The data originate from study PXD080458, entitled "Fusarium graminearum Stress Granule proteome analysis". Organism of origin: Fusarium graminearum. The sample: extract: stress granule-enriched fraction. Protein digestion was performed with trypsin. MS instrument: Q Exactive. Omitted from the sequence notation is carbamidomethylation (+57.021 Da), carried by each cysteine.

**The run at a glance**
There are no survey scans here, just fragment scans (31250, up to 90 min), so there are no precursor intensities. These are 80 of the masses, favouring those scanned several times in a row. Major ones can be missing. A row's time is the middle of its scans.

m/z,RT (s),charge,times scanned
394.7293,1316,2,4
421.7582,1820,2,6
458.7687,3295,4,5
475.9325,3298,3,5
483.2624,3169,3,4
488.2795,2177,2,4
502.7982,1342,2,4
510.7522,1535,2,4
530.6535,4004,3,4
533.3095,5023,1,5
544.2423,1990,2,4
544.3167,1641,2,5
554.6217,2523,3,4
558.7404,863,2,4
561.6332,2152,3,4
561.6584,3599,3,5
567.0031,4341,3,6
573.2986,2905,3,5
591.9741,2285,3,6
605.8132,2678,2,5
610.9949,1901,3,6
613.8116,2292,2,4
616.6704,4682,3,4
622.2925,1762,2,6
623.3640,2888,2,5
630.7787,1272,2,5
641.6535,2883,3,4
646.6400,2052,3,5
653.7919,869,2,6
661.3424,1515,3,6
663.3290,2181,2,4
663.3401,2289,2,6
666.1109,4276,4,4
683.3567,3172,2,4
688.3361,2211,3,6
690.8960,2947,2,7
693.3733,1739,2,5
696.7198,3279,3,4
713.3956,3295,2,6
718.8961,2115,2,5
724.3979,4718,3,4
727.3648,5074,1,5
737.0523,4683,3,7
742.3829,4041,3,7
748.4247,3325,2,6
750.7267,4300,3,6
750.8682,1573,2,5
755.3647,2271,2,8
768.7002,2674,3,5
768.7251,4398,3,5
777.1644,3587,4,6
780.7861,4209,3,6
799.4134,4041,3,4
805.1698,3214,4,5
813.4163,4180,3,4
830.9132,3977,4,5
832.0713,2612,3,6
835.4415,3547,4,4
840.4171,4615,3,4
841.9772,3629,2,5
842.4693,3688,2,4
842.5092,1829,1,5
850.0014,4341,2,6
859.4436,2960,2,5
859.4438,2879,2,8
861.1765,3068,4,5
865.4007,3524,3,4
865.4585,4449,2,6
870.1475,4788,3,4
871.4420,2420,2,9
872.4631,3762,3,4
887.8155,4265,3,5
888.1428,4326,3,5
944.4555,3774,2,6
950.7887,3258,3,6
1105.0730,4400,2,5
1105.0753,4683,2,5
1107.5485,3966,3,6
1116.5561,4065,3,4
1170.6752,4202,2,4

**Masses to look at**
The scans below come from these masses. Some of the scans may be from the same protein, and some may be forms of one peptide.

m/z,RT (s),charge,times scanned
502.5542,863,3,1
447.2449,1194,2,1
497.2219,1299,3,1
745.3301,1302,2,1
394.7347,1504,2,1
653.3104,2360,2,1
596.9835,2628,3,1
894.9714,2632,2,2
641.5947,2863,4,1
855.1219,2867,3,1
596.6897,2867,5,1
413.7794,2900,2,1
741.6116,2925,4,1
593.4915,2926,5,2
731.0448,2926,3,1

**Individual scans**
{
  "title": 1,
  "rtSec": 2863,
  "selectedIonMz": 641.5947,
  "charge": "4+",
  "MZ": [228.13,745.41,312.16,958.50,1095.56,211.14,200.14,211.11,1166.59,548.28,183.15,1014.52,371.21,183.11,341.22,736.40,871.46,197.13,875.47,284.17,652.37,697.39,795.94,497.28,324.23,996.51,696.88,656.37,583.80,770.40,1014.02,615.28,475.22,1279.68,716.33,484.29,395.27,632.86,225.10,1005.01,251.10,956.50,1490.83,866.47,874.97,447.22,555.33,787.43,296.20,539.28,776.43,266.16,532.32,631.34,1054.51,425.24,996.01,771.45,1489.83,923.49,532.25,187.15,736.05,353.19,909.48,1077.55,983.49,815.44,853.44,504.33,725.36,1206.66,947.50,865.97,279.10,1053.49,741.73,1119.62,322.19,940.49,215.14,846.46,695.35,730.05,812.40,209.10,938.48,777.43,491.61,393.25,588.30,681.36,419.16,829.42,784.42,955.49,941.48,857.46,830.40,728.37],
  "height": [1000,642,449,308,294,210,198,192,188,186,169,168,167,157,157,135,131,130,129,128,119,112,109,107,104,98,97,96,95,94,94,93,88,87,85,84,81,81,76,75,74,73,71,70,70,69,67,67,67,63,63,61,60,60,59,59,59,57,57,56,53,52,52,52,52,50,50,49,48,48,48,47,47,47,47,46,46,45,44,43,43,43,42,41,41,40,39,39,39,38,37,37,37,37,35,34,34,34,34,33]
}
Proposed peptide: LNLPVDYGTTPLLAHSSQTALSHK - secure, 99%
Source protein: 3-methyl-2-oxobutanoate dehydrogenase (2-methylpropanoyl-transferring) (FG08622.1, I1RWF5, Gibberella zeae)
Fragment assignments:
284.17,y2 +HK
371.21,y3 +S
484.29,y4 +L
555.33,y5 +A
656.37,y6 +T
871.46,y8 +SQ
958.50,y9 +S
1095.56,y10 +H
548.28,y10(2+)
1166.59,y11 +A
583.80,y11(2+)
1279.68,y12 +L
696.88,y13(2+) +L
1489.83,y14 +P
745.41,y14(2+)
497.28,y14(3+)
795.94,y15(2+) +T
846.46,y16(2+) +T
874.97,y17(2+) +G
956.50,y18(2+) +Y
1014.02,y19(2+) +D
741.73,y21(3+) +PV
228.13,b2 +LN
341.22,b3 +L
652.37,b6 +PVD
815.44,b7 +Y
1005.01,b19(2+)
266.16,y2-H2O
353.19,y3-H2O
940.49,y9-H2O
941.48,y9-NH3
1077.55,y10-H2O
539.28,y10-H2O(2+)
631.34,y12-H2O(2+)
736.40,y14-H2O(2+)
787.43,y15-NH3(2+)
865.97,y17-H2O(2+)
866.47,y17-NH3(2+)
947.50,y18-H2O(2+)
211.11,b2-NH3
955.49,b9-H2O
996.01,b19-H2O(2+)
996.51,b19-NH3(2+)
200.14,a2
183.15,int. LP-CO
197.13,int. PV
209.10,int. AH
211.14,int. LP
225.10,int. HS
251.10,int. DY-CO
279.10,int. DY
312.16,int. PVD
322.19,int. LAH
324.23,int. PLL
395.27,int. PLLA
475.22,int. PVDY
532.32,int. PLLAH
697.39,y13(2+) M+1
875.47,y17(2+) M+1
1014.52,y19(2+) M+1
1490.83,y14 M+1

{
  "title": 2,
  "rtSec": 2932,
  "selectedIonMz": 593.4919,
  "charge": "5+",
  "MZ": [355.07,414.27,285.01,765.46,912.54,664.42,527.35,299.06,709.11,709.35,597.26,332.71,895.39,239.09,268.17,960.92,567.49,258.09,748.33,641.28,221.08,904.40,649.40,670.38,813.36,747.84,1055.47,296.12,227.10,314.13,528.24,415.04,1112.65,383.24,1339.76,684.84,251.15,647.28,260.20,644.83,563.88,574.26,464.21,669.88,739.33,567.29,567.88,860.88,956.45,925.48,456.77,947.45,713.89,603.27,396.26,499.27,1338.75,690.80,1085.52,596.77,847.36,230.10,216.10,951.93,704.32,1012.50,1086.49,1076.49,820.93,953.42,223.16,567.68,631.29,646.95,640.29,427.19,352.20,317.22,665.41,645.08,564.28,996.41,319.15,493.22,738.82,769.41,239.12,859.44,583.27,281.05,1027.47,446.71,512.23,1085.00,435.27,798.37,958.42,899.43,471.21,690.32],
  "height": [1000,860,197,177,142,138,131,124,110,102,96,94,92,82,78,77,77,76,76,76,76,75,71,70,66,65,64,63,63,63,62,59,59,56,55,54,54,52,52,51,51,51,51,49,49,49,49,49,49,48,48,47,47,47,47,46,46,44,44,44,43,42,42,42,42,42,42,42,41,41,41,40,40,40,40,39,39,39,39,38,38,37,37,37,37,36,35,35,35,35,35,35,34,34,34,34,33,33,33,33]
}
Proposed peptide: MPCGGVGHGGLYHSQSPESLFTHIPGLK - probable, 90%
Source protein: 3-methyl-2-oxobutanoate dehydrogenase (2-methylpropanoyl-transferring) (FG08622.1, I1RWF5, Gibberella zeae)
Fragment assignments:
260.20,y2 +LK
317.22,y3 +G
414.27,y4 +P
527.35,y5 +I
664.42,y6 +H
332.71,y6(2+)
765.46,y7 +T
383.24,y7(2+)
912.54,y8 +F
456.77,y8(2+)
1112.65,y10 +SL
1338.75,y12 +PE
669.88,y12(2+)
820.93,y15(2+) +SQS
567.29,y27(5+)
512.23,b11(2+)
813.36,b16(2+)
646.95,b19(3+) +PES
396.26,y4-H2O
960.92,b19-H2O(2+)
268.17,int. IPG
296.12,int. SPE-H2O
314.13,int. SPE
352.20,int. THI
471.21,int. PCGGV
499.27,int. LFTH
567.49,y27(5+) M+1
647.28,b19(3+) M+1
670.38,y12(2+) M+1
1339.76,y12 M+1

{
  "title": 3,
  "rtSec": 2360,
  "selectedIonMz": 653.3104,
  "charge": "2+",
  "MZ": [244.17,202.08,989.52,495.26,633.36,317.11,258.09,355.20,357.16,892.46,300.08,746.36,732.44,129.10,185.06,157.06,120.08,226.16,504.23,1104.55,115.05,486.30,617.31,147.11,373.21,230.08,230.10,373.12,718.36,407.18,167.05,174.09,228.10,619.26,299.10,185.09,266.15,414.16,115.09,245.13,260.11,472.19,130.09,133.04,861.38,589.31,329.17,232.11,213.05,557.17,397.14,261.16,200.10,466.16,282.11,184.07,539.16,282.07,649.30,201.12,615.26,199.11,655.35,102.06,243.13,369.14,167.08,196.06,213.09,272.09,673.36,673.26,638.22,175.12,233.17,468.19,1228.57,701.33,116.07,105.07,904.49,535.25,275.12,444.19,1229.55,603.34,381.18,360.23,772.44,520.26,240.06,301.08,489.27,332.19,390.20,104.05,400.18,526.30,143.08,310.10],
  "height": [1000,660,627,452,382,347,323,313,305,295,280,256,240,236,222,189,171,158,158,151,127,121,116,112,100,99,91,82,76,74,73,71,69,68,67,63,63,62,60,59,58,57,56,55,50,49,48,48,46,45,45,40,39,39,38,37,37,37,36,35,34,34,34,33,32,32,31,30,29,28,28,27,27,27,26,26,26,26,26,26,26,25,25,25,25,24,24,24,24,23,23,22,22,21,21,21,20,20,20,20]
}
Proposed peptide: SNDPCVFLEPK - secure, 99%
Source protein: 3-methyl-2-oxobutanoate dehydrogenase (2-methylpropanoyl-transferring) (FG08622.1, I1RWF5, Gibberella zeae)
Fragment assignments:
147.11,y1 +K
244.17,y2 +P
373.21,y3 +E
486.30,y4 +L
633.36,y5 +F
732.44,y6 +V
892.46,y7 +C
989.52,y8 +P
495.26,y8(2+)
1104.55,y9 +D
202.08,b2 +SN
317.11,b3 +D
414.16,b4 +P
673.26,b6 +CV
129.10,y1-H2O
130.09,y1-NH3
226.16,y2-H2O
355.20,y3-H2O
184.07,b2-H2O
185.06,b2-NH3
299.10,b3-H2O
300.08,b3-NH3
397.14,b4-NH3
557.17,b5-NH3
174.09,a2
185.09,int. DP-CO
213.09,int. DP
230.08,int. ND
230.10,int. PC-CO
232.11,int. CV-CO
233.17,int. FL-CO
243.13,int. LE
258.09,int. PC
260.11,int. CV
261.16,int. FL
357.16,int. PCV
360.23,int. VFL
373.12,int. DPC
390.20,int. FLE
407.18,int. CVF
472.19,int. DPCV
489.27,int. VFLE
504.23,int. PCVF
520.26,int. CVFL
617.31,int. PCVFL
746.36,int. PCVFLE
102.06,immonium E
120.08,immonium F
133.04,immonium C(cam)

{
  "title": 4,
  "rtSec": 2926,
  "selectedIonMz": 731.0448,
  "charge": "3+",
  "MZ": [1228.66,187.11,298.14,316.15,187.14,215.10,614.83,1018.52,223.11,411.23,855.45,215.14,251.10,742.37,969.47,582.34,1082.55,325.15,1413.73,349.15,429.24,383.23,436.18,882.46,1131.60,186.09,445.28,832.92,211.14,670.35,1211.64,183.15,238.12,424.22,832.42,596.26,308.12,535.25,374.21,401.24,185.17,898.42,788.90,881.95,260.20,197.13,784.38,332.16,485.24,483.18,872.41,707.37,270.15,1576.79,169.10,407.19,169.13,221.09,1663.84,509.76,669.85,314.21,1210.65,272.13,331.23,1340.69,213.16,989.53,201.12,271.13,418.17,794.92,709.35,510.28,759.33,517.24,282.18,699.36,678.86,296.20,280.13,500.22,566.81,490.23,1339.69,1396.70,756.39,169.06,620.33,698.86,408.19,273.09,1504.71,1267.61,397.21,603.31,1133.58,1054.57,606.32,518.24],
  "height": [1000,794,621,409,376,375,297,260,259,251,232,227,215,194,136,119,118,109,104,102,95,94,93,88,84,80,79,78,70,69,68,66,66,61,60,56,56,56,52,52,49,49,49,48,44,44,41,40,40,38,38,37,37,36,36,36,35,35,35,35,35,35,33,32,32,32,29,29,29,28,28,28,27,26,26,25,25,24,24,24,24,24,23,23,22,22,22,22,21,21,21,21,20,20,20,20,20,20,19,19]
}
Proposed peptide: DVTIVSYGQPLYLCHNAIK - secure, 99%
Source protein: 3-methyl-2-oxobutanoate dehydrogenase (2-methylpropanoyl-transferring) (FG08622.1, I1RWF5, Gibberella zeae)
Fragment assignments:
260.20,y2 +IK
331.23,y3 +A
445.28,y4 +N
582.34,y5 +H
742.37,y6 +C
855.45,y7 +L
1018.52,y8 +Y
509.76,y8(2+)
1131.60,y9 +L
1228.66,y10 +P
614.83,y10(2+)
678.86,y11(2+) +Q
1413.73,y12 +G
707.37,y12(2+)
1576.79,y13 +Y
788.90,y13(2+)
1663.84,y14 +S
832.42,y14(2+)
881.95,y15(2+) +V
215.10,b2 +DV
316.15,b3 +T
429.24,b4 +I
314.21,y3-NH3
606.32,y10-NH3(2+)
1339.69,y11-NH3
670.35,y11-NH3(2+)
1396.70,y12-NH3
698.86,y12-NH3(2+)
298.14,b3-H2O
411.23,b4-H2O
187.11,a2
401.24,a4
183.15,int. PL-CO
185.17,int. IV-CO
186.09,int. GQ
187.14,int. TI-CO
197.13,int. TI-H2O
201.12,int. VT
211.14,int. PL
213.16,int. IV
215.14,int. TI
221.09,int. YG
223.11,int. SY-CO
251.10,int. SY
308.12,int. SYG
349.15,int. YGQ
374.21,int. PLY
407.19,int. VSYG
436.18,int. SYGQ
483.18,int. CHNA
784.38,int. PLYLCH
699.36,y12-NH3(2+) M+1
832.92,y14(2+) M+1
882.46,y15(2+) M+1
1340.69,y11-NH3 M+1

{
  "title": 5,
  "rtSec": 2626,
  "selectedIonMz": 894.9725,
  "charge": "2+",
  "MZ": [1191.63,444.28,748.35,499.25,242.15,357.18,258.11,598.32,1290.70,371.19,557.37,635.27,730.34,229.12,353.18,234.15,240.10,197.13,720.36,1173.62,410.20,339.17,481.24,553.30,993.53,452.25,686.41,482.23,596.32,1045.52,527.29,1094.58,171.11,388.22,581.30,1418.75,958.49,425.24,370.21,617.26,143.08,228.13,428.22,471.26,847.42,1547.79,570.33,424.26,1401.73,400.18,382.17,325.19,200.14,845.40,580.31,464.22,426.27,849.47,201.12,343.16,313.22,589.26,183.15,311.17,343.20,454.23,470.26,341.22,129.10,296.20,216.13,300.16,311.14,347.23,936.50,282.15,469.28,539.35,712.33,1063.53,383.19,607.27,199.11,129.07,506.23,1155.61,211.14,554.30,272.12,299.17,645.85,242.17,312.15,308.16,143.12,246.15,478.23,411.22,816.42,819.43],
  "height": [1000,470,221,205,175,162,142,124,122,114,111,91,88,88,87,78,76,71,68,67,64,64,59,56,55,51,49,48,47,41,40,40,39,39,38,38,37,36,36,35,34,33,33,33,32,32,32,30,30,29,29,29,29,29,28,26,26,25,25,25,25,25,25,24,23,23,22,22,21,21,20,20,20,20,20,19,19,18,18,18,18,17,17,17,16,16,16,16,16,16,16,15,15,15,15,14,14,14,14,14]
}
Proposed peptide: AAVEQVPTGSYELPLSK - secure, 99%
Source protein: 3-methyl-2-oxobutanoate dehydrogenase (2-methylpropanoyl-transferring) (FG08622.1, I1RWF5, Gibberella zeae)
Fragment assignments:
234.15,y2 +SK
347.23,y3 +L
444.28,y4 +P
557.37,y5 +L
686.41,y6 +E
849.47,y7 +Y
936.50,y8 +S
993.53,y9 +G
1094.58,y10 +T
1191.63,y11 +P
596.32,y11(2+)
1290.70,y12 +V
645.85,y12(2+)
1418.75,y13 +Q
1547.79,y14 +E
143.08,b2 +AA
242.15,b3 +V
371.19,b4 +E
499.25,b5 +Q
598.32,b6 +V
129.10,y1-H2O
216.13,y2-H2O
426.27,y4-H2O
539.35,y5-H2O
1173.62,y11-H2O
1401.73,y13-NH3
353.18,b4-H2O
481.24,b5-H2O
482.23,b5-NH3
580.31,b6-H2O
581.30,b6-NH3
343.20,a4
471.26,a5
570.33,a6
143.12,int. AV-CO
171.11,int. AV
183.15,int. LP-CO
197.13,int. VP
199.11,int. PT
200.14,int. QV-CO
201.12,int. LS
211.14,int. LP
228.13,int. QV
229.12,int. VE
240.10,int. EQ-H2O
258.11,int. EQ
282.15,int. AVE-H2O
300.16,int. AVE
325.19,int. QVP
339.17,int. VEQ-H2O
343.16,int. PTGS
357.18,int. VEQ
428.22,int. AVEQ
454.23,int. EQVP
506.23,int. PTGSY
635.27,int. PTGSYE

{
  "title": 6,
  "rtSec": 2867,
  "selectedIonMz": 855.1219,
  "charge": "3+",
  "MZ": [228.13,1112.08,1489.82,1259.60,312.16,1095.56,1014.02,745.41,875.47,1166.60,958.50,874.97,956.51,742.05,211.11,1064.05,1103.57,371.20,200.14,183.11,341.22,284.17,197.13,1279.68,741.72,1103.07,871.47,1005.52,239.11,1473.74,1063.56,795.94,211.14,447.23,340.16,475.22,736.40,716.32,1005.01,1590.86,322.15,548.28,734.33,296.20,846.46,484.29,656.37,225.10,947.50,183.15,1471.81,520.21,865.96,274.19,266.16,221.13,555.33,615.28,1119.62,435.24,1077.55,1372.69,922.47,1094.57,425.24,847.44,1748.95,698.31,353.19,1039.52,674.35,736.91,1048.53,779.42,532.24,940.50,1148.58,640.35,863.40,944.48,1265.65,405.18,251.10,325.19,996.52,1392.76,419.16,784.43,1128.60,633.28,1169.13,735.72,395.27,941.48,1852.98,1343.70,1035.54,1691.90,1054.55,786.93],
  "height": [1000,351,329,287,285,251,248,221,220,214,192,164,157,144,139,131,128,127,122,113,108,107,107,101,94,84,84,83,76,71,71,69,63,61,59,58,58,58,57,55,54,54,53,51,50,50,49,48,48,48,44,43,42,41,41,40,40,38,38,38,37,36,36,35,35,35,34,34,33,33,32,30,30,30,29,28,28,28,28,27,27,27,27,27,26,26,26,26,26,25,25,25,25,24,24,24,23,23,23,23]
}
Same neutral mass as scan 1, at another charge and at about the same time. The peaks in common include scan 1's y14, y14(2+), y15(2+), y16(2+), y17(2+), y18(2+), y19(2+) and y21(3+).
Proposed peptide: LNLPVDYGTTPLLAHSSQTALSHK - secure, 99%
Source protein: 3-methyl-2-oxobutanoate dehydrogenase (2-methylpropanoyl-transferring) (FG08622.1, I1RWF5, Gibberella zeae)
Fragment assignments:
284.17,y2 +HK
371.20,y3 +S
484.29,y4 +L
555.33,y5 +A
656.37,y6 +T
784.43,y7 +Q
871.47,y8 +S
958.50,y9 +S
1095.56,y10 +H
548.28,y10(2+)
1166.60,y11 +A
1279.68,y12 +L
640.35,y12(2+)
1392.76,y13 +L
1489.82,y14 +P
745.41,y14(2+)
1590.86,y15 +T
795.94,y15(2+)
1691.90,y16 +T
846.46,y16(2+)
874.97,y17(2+) +G
956.51,y18(2+) +Y
1014.02,y19(2+) +D
1063.56,y20(2+) +V
1112.08,y21(2+) +P
741.72,y21(3+)
779.42,y22(3+) +L
228.13,b2 +LN
341.22,b3 +L
266.16,y2-H2O
941.48,y9-NH3
1077.55,y10-H2O
1148.58,y11-H2O
1471.81,y14-H2O
736.40,y14-H2O(2+)
786.93,y15-H2O(2+)
865.96,y17-H2O(2+)
947.50,y18-H2O(2+)
1054.55,y20-H2O(2+)
1103.07,y21-H2O(2+)
1103.57,y21-NH3(2+)
211.11,b2-NH3
996.52,b19-NH3(2+)
200.14,a2
183.15,int. LP-CO
197.13,int. PV
211.14,int. LP
225.10,int. HS
312.16,int. PVD
325.19,int. NLP
395.27,int. PLLA
425.24,int. LPVD
475.22,int. PVDY
532.24,int. PVDYG
742.05,y21(3+) M+1
875.47,y17(2+) M+1
1064.05,y20(2+) M+1

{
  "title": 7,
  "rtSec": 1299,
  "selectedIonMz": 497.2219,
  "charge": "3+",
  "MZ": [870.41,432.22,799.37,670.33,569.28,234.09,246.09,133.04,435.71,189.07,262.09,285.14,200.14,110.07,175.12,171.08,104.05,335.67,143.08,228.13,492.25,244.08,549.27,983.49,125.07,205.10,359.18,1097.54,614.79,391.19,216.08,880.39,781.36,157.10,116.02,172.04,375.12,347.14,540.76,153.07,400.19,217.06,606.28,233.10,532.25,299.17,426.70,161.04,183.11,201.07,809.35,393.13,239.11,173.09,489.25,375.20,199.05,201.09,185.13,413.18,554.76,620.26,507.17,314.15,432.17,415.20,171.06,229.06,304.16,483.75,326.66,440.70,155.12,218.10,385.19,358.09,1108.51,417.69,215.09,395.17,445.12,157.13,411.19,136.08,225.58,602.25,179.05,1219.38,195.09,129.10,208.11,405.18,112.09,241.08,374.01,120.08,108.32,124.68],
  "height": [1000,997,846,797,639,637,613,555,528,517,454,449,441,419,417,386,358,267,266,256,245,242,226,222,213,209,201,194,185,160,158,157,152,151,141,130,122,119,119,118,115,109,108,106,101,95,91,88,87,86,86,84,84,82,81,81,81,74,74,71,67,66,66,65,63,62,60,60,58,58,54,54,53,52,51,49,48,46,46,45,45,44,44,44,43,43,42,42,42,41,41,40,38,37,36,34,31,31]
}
Proposed peptide: CTMNLAETHGAER - secure, 99%
Source protein: 3-methyl-2-oxobutanoate dehydrogenase (2-methylpropanoyl-transferring) (FG08622.1, I1RWF5, Gibberella zeae)
Fragment assignments:
175.12,y1 +R
304.16,y2 +E
375.20,y3 +A
432.22,y4 +G
569.28,y5 +H
285.14,y5(2+)
670.33,y6 +T
335.67,y6(2+)
799.37,y7 +E
400.19,y7(2+)
870.41,y8 +A
435.71,y8(2+)
983.49,y9 +L
492.25,y9(2+)
1097.54,y10 +N
549.27,y10(2+)
614.79,y11(2+) +M
262.09,b2 +CT
393.13,b3 +M
507.17,b4 +N
415.20,y4-NH3
326.66,y6-H2O(2+)
781.36,y7-H2O
391.19,y7-H2O(2+)
426.70,y8-H2O(2+)
540.76,y10-NH3(2+)
606.28,y11-NH3(2+)
244.08,b2-H2O
375.12,b3-H2O
602.25,b5-H2O
133.04,a1
234.09,a2
157.13,int. LA-CO
173.09,int. AE-CO
185.13,int. LA
195.09,int. HG
200.14,int. NL-CO
201.09,int. AE
205.10,int. TM-CO
215.09,int. TM-H2O
218.10,int. MN-CO
228.13,int. NL
233.10,int. TM
239.11,int. TH
246.09,int. MN
299.17,int. NLA
347.14,int. TMN
359.18,int. MNL
395.17,int. HGAE
104.05,immonium M
110.07,immonium H
112.09,immonium R-NH3

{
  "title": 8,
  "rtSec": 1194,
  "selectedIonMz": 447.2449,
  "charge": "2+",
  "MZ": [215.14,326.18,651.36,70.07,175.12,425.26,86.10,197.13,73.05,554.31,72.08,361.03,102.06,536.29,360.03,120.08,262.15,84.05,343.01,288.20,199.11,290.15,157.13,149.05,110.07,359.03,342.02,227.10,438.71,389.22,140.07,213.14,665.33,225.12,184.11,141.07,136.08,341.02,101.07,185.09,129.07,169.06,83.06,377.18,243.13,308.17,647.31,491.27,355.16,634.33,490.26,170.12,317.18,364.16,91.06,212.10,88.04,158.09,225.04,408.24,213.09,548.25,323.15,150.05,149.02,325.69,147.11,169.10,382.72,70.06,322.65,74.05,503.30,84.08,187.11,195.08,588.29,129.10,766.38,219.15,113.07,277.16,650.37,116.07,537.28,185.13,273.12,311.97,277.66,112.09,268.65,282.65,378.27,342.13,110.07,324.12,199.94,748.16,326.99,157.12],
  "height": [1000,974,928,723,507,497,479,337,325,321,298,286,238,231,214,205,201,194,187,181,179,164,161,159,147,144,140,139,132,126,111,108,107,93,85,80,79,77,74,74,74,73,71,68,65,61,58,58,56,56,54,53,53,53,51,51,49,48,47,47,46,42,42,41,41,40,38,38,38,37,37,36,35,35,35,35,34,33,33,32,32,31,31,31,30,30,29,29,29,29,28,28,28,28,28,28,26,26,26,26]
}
Proposed peptide: ELPEHIR - secure, 99%
Source protein: 3-methyl-2-oxobutanoate dehydrogenase (2-methylpropanoyl-transferring) (FG08622.1, I1RWF5, Gibberella zeae)
Fragment assignments:
175.12,y1 +R
288.20,y2 +I
425.26,y3 +H
554.31,y4 +E
277.66,y4(2+)
651.36,y5 +P
326.18,y5(2+)
382.72,y6(2+) +L
243.13,b2 +EL
158.09,y1-NH3
408.24,y3-NH3
537.28,y4-NH3
268.65,y4-H2O(2+)
634.33,y5-NH3
317.18,y5-H2O(2+)
225.12,b2-H2O
588.29,b5-H2O
102.06,a1
215.14,a2
199.11,int. PE-CO
227.10,int. PE
364.16,int. PEH
70.07,immonium P
84.05,immonium E-H2O
86.10,immonium L/I
110.07,immonium H
112.09,immonium R-NH3

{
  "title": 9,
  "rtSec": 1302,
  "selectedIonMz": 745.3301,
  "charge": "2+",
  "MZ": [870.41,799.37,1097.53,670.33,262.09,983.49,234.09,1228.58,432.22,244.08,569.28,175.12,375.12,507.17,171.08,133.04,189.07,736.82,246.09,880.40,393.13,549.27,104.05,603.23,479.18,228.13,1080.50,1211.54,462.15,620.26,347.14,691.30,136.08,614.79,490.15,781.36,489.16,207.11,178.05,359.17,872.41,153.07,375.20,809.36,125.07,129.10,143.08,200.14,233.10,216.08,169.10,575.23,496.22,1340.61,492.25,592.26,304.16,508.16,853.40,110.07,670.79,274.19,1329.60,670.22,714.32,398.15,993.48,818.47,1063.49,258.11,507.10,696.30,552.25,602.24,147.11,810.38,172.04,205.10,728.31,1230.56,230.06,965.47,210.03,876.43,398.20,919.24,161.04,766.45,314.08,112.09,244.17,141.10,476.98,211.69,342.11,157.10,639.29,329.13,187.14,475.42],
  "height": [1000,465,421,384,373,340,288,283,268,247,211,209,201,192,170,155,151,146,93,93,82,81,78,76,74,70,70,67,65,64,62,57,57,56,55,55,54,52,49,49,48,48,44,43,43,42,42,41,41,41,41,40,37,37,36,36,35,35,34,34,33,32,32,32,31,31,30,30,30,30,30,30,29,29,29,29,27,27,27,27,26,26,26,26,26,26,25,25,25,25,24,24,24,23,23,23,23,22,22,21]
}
The same neutral mass as scan 7, in a different charge state and at about the same time. Shared peaks include that scan's y6, y7, y8, y9, y9(2+), y10, y10(2+) and y11(2+).
Proposed peptide: CTMNLAETHGAER - secure, 99%
Source protein: 3-methyl-2-oxobutanoate dehydrogenase (2-methylpropanoyl-transferring) (FG08622.1, I1RWF5, Gibberella zeae)
Fragment assignments:
175.12,y1 +R
304.16,y2 +E
375.20,y3 +A
432.22,y4 +G
569.28,y5 +H
670.33,y6 +T
799.37,y7 +E
870.41,y8 +A
983.49,y9 +L
492.25,y9(2+)
1097.53,y10 +N
549.27,y10(2+)
1228.58,y11 +M
614.79,y11(2+)
262.09,b2 +CT
393.13,b3 +M
507.17,b4 +N
620.26,b5 +L
691.30,b6 +A
781.36,y7-H2O
965.47,y9-H2O
1080.50,y10-NH3
1211.54,y11-NH3
244.08,b2-H2O
375.12,b3-H2O
489.16,b4-H2O
490.15,b4-NH3
602.24,b5-H2O
603.23,b5-NH3
133.04,a1
234.09,a2
479.18,a4
592.26,a5
736.82,precursor-NH3(2+)
200.14,int. NL-CO
205.10,int. TM-CO
228.13,int. NL
233.10,int. TM
246.09,int. MN
258.11,int. GAE
359.17,int. MNL
104.05,immonium M
110.07,immonium H
112.09,immonium R-NH3

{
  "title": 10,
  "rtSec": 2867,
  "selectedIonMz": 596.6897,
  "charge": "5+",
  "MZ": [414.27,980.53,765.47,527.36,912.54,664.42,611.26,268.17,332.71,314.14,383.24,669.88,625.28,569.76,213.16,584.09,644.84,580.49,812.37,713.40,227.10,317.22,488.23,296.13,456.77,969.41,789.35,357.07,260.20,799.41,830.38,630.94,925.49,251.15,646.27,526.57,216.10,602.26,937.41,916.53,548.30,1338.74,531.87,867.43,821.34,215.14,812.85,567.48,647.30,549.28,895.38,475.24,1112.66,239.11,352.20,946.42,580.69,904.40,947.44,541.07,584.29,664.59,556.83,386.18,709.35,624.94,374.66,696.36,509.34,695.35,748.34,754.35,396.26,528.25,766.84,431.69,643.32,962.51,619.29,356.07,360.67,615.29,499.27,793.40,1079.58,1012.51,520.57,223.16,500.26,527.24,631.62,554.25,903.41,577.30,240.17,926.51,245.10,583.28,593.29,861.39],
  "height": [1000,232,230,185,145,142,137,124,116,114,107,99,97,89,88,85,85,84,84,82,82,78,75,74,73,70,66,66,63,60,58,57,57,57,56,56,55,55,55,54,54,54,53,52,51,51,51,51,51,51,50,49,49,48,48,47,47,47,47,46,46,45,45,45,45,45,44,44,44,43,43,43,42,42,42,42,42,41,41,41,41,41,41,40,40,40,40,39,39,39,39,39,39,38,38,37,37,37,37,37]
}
Against scan 2, the neutral mass is about 15.99 Da heavier. The peaks in common include scan 2's y6(2+), y7, y7(2+), y8, y8(2+), y10, y12 and y12(2+).
Proposed peptide: M(+15.99)PCGGVGHGGLYHSQSPESLFTHIPGLK - probable, 90%
Source protein: 3-methyl-2-oxobutanoate dehydrogenase (2-methylpropanoyl-transferring) (FG08622.1, I1RWF5, Gibberella zeae)
Fragment assignments:
260.20,y2 +LK
317.22,y3 +G
414.27,y4 +P
527.36,y5 +I
664.42,y6 +H
332.71,y6(2+)
765.47,y7 +T
383.24,y7(2+)
912.54,y8 +F
456.77,y8(2+)
1112.66,y10 +SL
556.83,y10(2+)
1338.74,y12 +PE
669.88,y12(2+)
713.40,y13(2+) +S
245.10,b2 +M(+15.99)P
396.26,y4-H2O
611.26,b7-CH4SO
969.41,b19-NH3(2+)
593.29,precursor-NH3(5+)
268.17,int. IPG
296.13,int. SPE-H2O
314.14,int. SPE
352.20,int. THI
386.18,int. FTH
499.27,int. LFTH

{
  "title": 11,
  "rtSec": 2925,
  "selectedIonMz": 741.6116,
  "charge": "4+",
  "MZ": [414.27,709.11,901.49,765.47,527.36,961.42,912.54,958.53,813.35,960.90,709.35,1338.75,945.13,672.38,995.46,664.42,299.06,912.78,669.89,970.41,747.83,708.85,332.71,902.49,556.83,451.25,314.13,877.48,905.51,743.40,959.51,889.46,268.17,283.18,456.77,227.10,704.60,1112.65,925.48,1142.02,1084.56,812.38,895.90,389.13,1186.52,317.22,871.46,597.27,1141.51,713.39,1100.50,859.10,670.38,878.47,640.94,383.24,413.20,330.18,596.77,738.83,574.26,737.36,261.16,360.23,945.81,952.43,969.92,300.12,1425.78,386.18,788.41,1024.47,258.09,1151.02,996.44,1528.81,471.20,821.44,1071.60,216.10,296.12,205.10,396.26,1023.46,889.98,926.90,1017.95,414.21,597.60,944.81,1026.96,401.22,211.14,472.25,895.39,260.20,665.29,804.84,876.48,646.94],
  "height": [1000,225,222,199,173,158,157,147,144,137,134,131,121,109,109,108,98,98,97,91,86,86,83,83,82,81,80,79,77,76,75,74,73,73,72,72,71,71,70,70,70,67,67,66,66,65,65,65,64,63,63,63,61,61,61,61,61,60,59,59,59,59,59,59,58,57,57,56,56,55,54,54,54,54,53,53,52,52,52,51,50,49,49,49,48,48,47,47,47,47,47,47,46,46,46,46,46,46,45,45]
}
The same neutral mass as scan 2, in a different charge state and at about the same time. Shared peaks include that scan's y6(2+), y7, y7(2+), y8, y8(2+), y10, y12 and y12(2+).
Proposed peptide: MPCGGVGHGGLYHSQSPESLFTHIPGLK - secure, 99%
Source protein: 3-methyl-2-oxobutanoate dehydrogenase (2-methylpropanoyl-transferring) (FG08622.1, I1RWF5, Gibberella zeae)
Fragment assignments:
260.20,y2 +LK
317.22,y3 +G
414.27,y4 +P
527.36,y5 +I
664.42,y6 +H
332.71,y6(2+)
765.47,y7 +T
383.24,y7(2+)
912.54,y8 +F
456.77,y8(2+)
1112.65,y10 +SL
556.83,y10(2+)
1338.75,y12 +PE
669.89,y12(2+)
1425.78,y13 +S
713.39,y13(2+)
889.46,y16(2+) +HSQ
1084.56,y20(2+)
859.10,y25(3+)
944.81,y27(3+) +PC
708.85,y27(4+)
389.13,b3 +MPC
1023.46,b11
1186.52,b12 +Y
813.35,b16(2+)
969.92,b19(2+) +PES
646.94,b19(3+)
396.26,y4-H2O
804.84,b16-NH3(2+)
960.90,b19-H2O(2+)
1017.95,b20-NH3(2+)
1141.51,b22-H2O(2+)
995.46,a11
737.36,precursor-NH3(4+)
211.14,int. IP
216.10,int. SQ
227.10,int. PE
258.09,int. PC
268.17,int. IPG
296.12,int. SPE-H2O
314.13,int. SPE
386.18,int. FTH
414.21,int. LYH
471.20,int. PCGGV
709.11,y27(4+) M+1
709.35,y27(4+) M+2
945.13,y27(3+) M+1
1024.47,b11 M+1

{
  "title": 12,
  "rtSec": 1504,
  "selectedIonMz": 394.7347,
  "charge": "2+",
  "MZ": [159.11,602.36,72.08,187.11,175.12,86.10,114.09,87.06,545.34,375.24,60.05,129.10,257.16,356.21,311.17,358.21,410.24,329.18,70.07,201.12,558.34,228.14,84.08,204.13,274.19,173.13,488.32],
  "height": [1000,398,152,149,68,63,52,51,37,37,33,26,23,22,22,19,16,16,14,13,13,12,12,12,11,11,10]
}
Proposed peptide: SVGGLTVR - secure, 99%
Source protein: 3-methyl-2-oxobutanoate dehydrogenase (2-methylpropanoyl-transferring) (FG08622.1, I1RWF5, Gibberella zeae)
Fragment assignments:
175.12,y1 +R
274.19,y2 +V
375.24,y3 +T
488.32,y4 +L
545.34,y5 +G
602.36,y6 +G
187.11,b2 +SV
257.16,y2-NH3
358.21,y3-NH3
60.05,a1
159.11,a2
173.13,int. TV-CO
201.12,int. TV
228.14,int. GGL
329.18,int. GGLT
72.08,immonium V
86.10,immonium L/I

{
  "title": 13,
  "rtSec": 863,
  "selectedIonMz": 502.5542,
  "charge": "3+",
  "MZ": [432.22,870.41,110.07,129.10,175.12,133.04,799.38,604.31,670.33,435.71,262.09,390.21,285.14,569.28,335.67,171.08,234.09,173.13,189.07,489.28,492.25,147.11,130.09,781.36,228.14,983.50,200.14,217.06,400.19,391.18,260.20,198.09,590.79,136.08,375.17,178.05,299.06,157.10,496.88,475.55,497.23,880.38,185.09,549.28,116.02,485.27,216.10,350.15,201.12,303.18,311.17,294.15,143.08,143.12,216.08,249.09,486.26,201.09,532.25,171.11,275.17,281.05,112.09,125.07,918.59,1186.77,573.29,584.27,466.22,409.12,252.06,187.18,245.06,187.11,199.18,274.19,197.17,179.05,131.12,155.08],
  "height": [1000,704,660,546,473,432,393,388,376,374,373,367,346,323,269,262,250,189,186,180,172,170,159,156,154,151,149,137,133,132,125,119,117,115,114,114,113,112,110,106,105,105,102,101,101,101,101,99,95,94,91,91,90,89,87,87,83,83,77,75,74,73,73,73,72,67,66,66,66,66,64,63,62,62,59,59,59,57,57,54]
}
Compared with scan 9, this peptide measures about 16.00 Da heavier. The peaks in common include that scan's y4, y5, y6, y7, y8, y9, y9(2+) and y10(2+). Shifted by that mass: that scan's b3 to 409.12.
Proposed peptide: CTM(+15.99)NLAETHGAER - secure, 99%
Source protein: 3-methyl-2-oxobutanoate dehydrogenase (2-methylpropanoyl-transferring) (FG08622.1, I1RWF5, Gibberella zeae)
Fragment assignments:
175.12,y1 +R
432.22,y4 +GAE
569.28,y5 +H
285.14,y5(2+)
670.33,y6 +T
335.67,y6(2+)
799.38,y7 +E
400.19,y7(2+)
870.41,y8 +A
435.71,y8(2+)
983.50,y9 +L
492.25,y9(2+)
549.28,y10(2+) +N
262.09,b2 +CT
409.12,b3 +M(+15.99)
781.36,y7-H2O
391.18,y7-H2O(2+)
133.04,a1
234.09,a2
496.88,precursor-NH3(3+)
200.14,int. NL-CO
201.09,int. AE
228.14,int. NL
249.09,int. TM(+15.99)
110.07,immonium H
112.09,immonium R-NH3

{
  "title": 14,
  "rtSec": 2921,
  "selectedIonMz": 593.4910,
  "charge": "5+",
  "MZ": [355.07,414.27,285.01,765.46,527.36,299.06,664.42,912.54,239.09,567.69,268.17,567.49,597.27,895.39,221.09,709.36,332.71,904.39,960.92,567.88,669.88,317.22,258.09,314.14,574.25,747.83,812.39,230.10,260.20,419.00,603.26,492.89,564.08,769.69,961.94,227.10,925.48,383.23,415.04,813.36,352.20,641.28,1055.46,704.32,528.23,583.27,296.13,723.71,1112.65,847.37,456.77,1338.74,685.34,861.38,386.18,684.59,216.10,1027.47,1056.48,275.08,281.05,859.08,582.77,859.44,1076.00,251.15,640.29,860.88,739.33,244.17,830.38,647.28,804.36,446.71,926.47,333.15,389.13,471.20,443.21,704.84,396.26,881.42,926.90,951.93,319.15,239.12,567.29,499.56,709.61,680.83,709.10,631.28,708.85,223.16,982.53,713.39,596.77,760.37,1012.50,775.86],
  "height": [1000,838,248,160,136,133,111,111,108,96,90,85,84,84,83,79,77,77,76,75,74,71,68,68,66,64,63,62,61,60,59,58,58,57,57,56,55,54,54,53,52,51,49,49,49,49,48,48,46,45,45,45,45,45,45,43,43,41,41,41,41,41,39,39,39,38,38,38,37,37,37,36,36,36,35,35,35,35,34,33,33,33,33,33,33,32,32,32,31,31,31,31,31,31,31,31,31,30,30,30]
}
Same neutral mass as scan 11, at another charge and at about the same time. Recurring here: that scan's y7, y7(2+), y8, y8(2+), y10, y12, y12(2+) and y13(2+).
Proposed peptide: MPCGGVGHGGLYHSQSPESLFTHIPGLK - probable, 90%
Source protein: 3-methyl-2-oxobutanoate dehydrogenase (2-methylpropanoyl-transferring) (FG08622.1, I1RWF5, Gibberella zeae)
Fragment assignments:
260.20,y2 +LK
317.22,y3 +G
414.27,y4 +P
527.36,y5 +I
664.42,y6 +H
332.71,y6(2+)
765.46,y7 +T
383.23,y7(2+)
912.54,y8 +F
456.77,y8(2+)
1112.65,y10 +SL
1338.74,y12 +PE
669.88,y12(2+)
713.39,y13(2+) +S
567.29,y27(5+)
389.13,b3 +MPC
813.36,b16(2+)
396.26,y4-H2O
804.36,b16-H2O(2+)
960.92,b19-H2O(2+)
268.17,int. IPG
275.08,int. CGG
296.13,int. SPE-H2O
314.14,int. SPE
352.20,int. THI
386.18,int. FTH
471.20,int. PCGGV
567.49,y27(5+) M+1
567.69,y27(5+) M+2
567.88,y27(5+) M+3

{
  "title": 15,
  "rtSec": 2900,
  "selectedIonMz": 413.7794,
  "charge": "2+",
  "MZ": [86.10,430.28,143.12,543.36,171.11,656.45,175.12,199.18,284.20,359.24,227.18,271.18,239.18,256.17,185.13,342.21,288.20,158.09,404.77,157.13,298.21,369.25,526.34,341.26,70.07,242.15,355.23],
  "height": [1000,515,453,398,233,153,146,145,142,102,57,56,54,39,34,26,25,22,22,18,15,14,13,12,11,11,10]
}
Proposed peptide: GLLLAAIR - secure, 99%
Source protein: 3-methyl-2-oxobutanoate dehydrogenase (2-methylpropanoyl-transferring) (FG08622.1, I1RWF5, Gibberella zeae)
Fragment assignments:
175.12,y1 +R
288.20,y2 +I
359.24,y3 +A
430.28,y4 +A
543.36,y5 +L
656.45,y6 +L
171.11,b2 +GL
284.20,b3 +L
158.09,y1-NH3
271.18,y2-NH3
342.21,y3-NH3
526.34,y5-NH3
143.12,a2
404.77,precursor-H2O(2+)
157.13,int. LA-CO
185.13,int. LA
199.18,int. LL-CO
227.18,int. LL
256.17,int. LAA
298.21,int. LLA
86.10,immonium L/I

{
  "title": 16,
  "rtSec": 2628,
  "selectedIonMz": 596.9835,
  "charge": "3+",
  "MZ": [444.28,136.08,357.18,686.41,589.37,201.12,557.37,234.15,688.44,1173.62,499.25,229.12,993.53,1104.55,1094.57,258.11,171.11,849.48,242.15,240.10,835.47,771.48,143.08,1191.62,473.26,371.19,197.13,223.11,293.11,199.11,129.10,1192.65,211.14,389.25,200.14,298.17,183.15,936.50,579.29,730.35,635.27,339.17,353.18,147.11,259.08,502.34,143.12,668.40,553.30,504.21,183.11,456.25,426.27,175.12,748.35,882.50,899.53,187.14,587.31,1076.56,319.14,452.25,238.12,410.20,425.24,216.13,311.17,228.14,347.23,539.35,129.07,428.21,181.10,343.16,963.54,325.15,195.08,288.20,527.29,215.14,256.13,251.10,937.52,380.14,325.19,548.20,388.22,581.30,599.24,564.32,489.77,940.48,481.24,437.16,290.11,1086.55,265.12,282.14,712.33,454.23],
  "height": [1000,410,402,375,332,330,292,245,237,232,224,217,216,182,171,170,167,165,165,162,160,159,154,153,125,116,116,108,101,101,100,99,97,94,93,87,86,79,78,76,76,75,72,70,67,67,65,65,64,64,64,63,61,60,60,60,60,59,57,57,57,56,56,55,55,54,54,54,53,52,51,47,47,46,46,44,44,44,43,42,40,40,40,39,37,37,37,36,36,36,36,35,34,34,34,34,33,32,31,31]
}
The same neutral mass as scan 5, in a different charge state and at about the same time. Shared peaks include scan 5's y4, y5, y6, y7, y8, y9, y10 and y11.
Proposed peptide: AAVEQVPTGSYELPLSK - secure, 99%
Source protein: 3-methyl-2-oxobutanoate dehydrogenase (2-methylpropanoyl-transferring) (FG08622.1, I1RWF5, Gibberella zeae)
Fragment assignments:
147.11,y1 +K
234.15,y2 +S
347.23,y3 +L
444.28,y4 +P
557.37,y5 +L
686.41,y6 +E
849.48,y7 +Y
425.24,y7(2+)
936.50,y8 +S
993.53,y9 +G
1094.57,y10 +T
1191.62,y11 +P
143.08,b2 +AA
242.15,b3 +V
371.19,b4 +E
499.25,b5 +Q
129.10,y1-H2O
216.13,y2-H2O
426.27,y4-H2O
539.35,y5-H2O
668.40,y6-H2O
1076.56,y10-H2O
1173.62,y11-H2O
587.31,y11-H2O(2+)
353.18,b4-H2O
481.24,b5-H2O
143.12,int. AV-CO
171.11,int. AV
181.10,int. PT-H2O
183.11,int. LS-H2O
183.15,int. LP-CO
197.13,int. VP
199.11,int. PT
200.14,int. QV-CO
201.12,int. LS
211.14,int. LP
223.11,int. SY-CO
228.14,int. QV
238.12,int. PTG-H2O
240.10,int. EQ-H2O
251.10,int. SY
256.13,int. PTG
258.11,int. EQ
265.12,int. YE-CO
293.11,int. YE
298.17,int. VPT
325.19,int. QVP
343.16,int. PTGS
380.14,int. SYE
428.21,int. AVEQ
437.16,int. GSYE
456.25,int. VEQV
635.27,int. PTGSYE
136.08,immonium Y
Likely co-fragmented peptide: DLQM(+15.99)VSLTLR (2+, m/z 596.32): y1 175.12, b2 229.12, y2 288.20, b3 357.18, y3 389.25, y4 502.34, b4 504.21, y5 589.37, y6 688.44, y7 835.47

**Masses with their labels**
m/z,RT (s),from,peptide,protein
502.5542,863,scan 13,CTM(+15.99)NLAETHGAER,3-methyl-2-oxobutanoate dehydrogenase (2-methylpropanoyl-transferring) (I1RWF5)
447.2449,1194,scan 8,ELPEHIR,3-methyl-2-oxobutanoate dehydrogenase (2-methylpropanoyl-transferring) (I1RWF5)
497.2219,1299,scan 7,CTMNLAETHGAER,3-methyl-2-oxobutanoate dehydrogenase (2-methylpropanoyl-transferring) (I1RWF5)
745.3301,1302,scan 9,CTMNLAETHGAER,3-methyl-2-oxobutanoate dehydrogenase (2-methylpropanoyl-transferring) (I1RWF5)
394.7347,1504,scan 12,SVGGLTVR,3-methyl-2-oxobutanoate dehydrogenase (2-methylpropanoyl-transferring) (I1RWF5)
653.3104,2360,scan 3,SNDPCVFLEPK,3-methyl-2-oxobutanoate dehydrogenase (2-methylpropanoyl-transferring) (I1RWF5)
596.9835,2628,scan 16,AAVEQVPTGSYELPLSK,3-methyl-2-oxobutanoate dehydrogenase (2-methylpropanoyl-transferring) (I1RWF5)
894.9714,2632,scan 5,AAVEQVPTGSYELPLSK,3-methyl-2-oxobutanoate dehydrogenase (2-methylpropanoyl-transferring) (I1RWF5)
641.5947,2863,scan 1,LNLPVDYGTTPLLAHSSQTALSHK,3-methyl-2-oxobutanoate dehydrogenase (2-methylpropanoyl-transferring) (I1RWF5)
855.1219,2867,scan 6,LNLPVDYGTTPLLAHSSQTALSHK,3-methyl-2-oxobutanoate dehydrogenase (2-methylpropanoyl-transferring) (I1RWF5)
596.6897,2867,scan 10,M(+15.99)PCGGVGHGGLYHSQSPESLFTHIPGLK,3-methyl-2-oxobutanoate dehydrogenase (2-methylpropanoyl-transferring) (I1RWF5)
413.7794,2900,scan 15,GLLLAAIR,3-methyl-2-oxobutanoate dehydrogenase (2-methylpropanoyl-transferring) (I1RWF5)
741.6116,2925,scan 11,MPCGGVGHGGLYHSQSPESLFTHIPGLK,3-methyl-2-oxobutanoate dehydrogenase (2-methylpropanoyl-transferring) (I1RWF5)
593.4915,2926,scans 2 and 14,MPCGGVGHGGLYHSQSPESLFTHIPGLK,3-methyl-2-oxobutanoate dehydrogenase (2-methylpropanoyl-transferring) (I1RWF5)
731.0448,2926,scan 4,DVTIVSYGQPLYLCHNAIK,3-methyl-2-oxobutanoate dehydrogenase (2-methylpropanoyl-transferring) (I1RWF5)

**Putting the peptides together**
- Scans 1, 2, 3, 4, 5, 6, 7, 8, 9, 10, 11, 12, 13, 14, 15 and 16: 9 peptides of 3-methyl-2-oxobutanoate dehydrogenase (2-methylpropanoyl-transferring) (FG08622.1, I1RWF5, Gibberella zeae). These scans cover residues 43-73, 115-127, 186-221, 233-251, 256-272 and 281-299 of its 404 residues.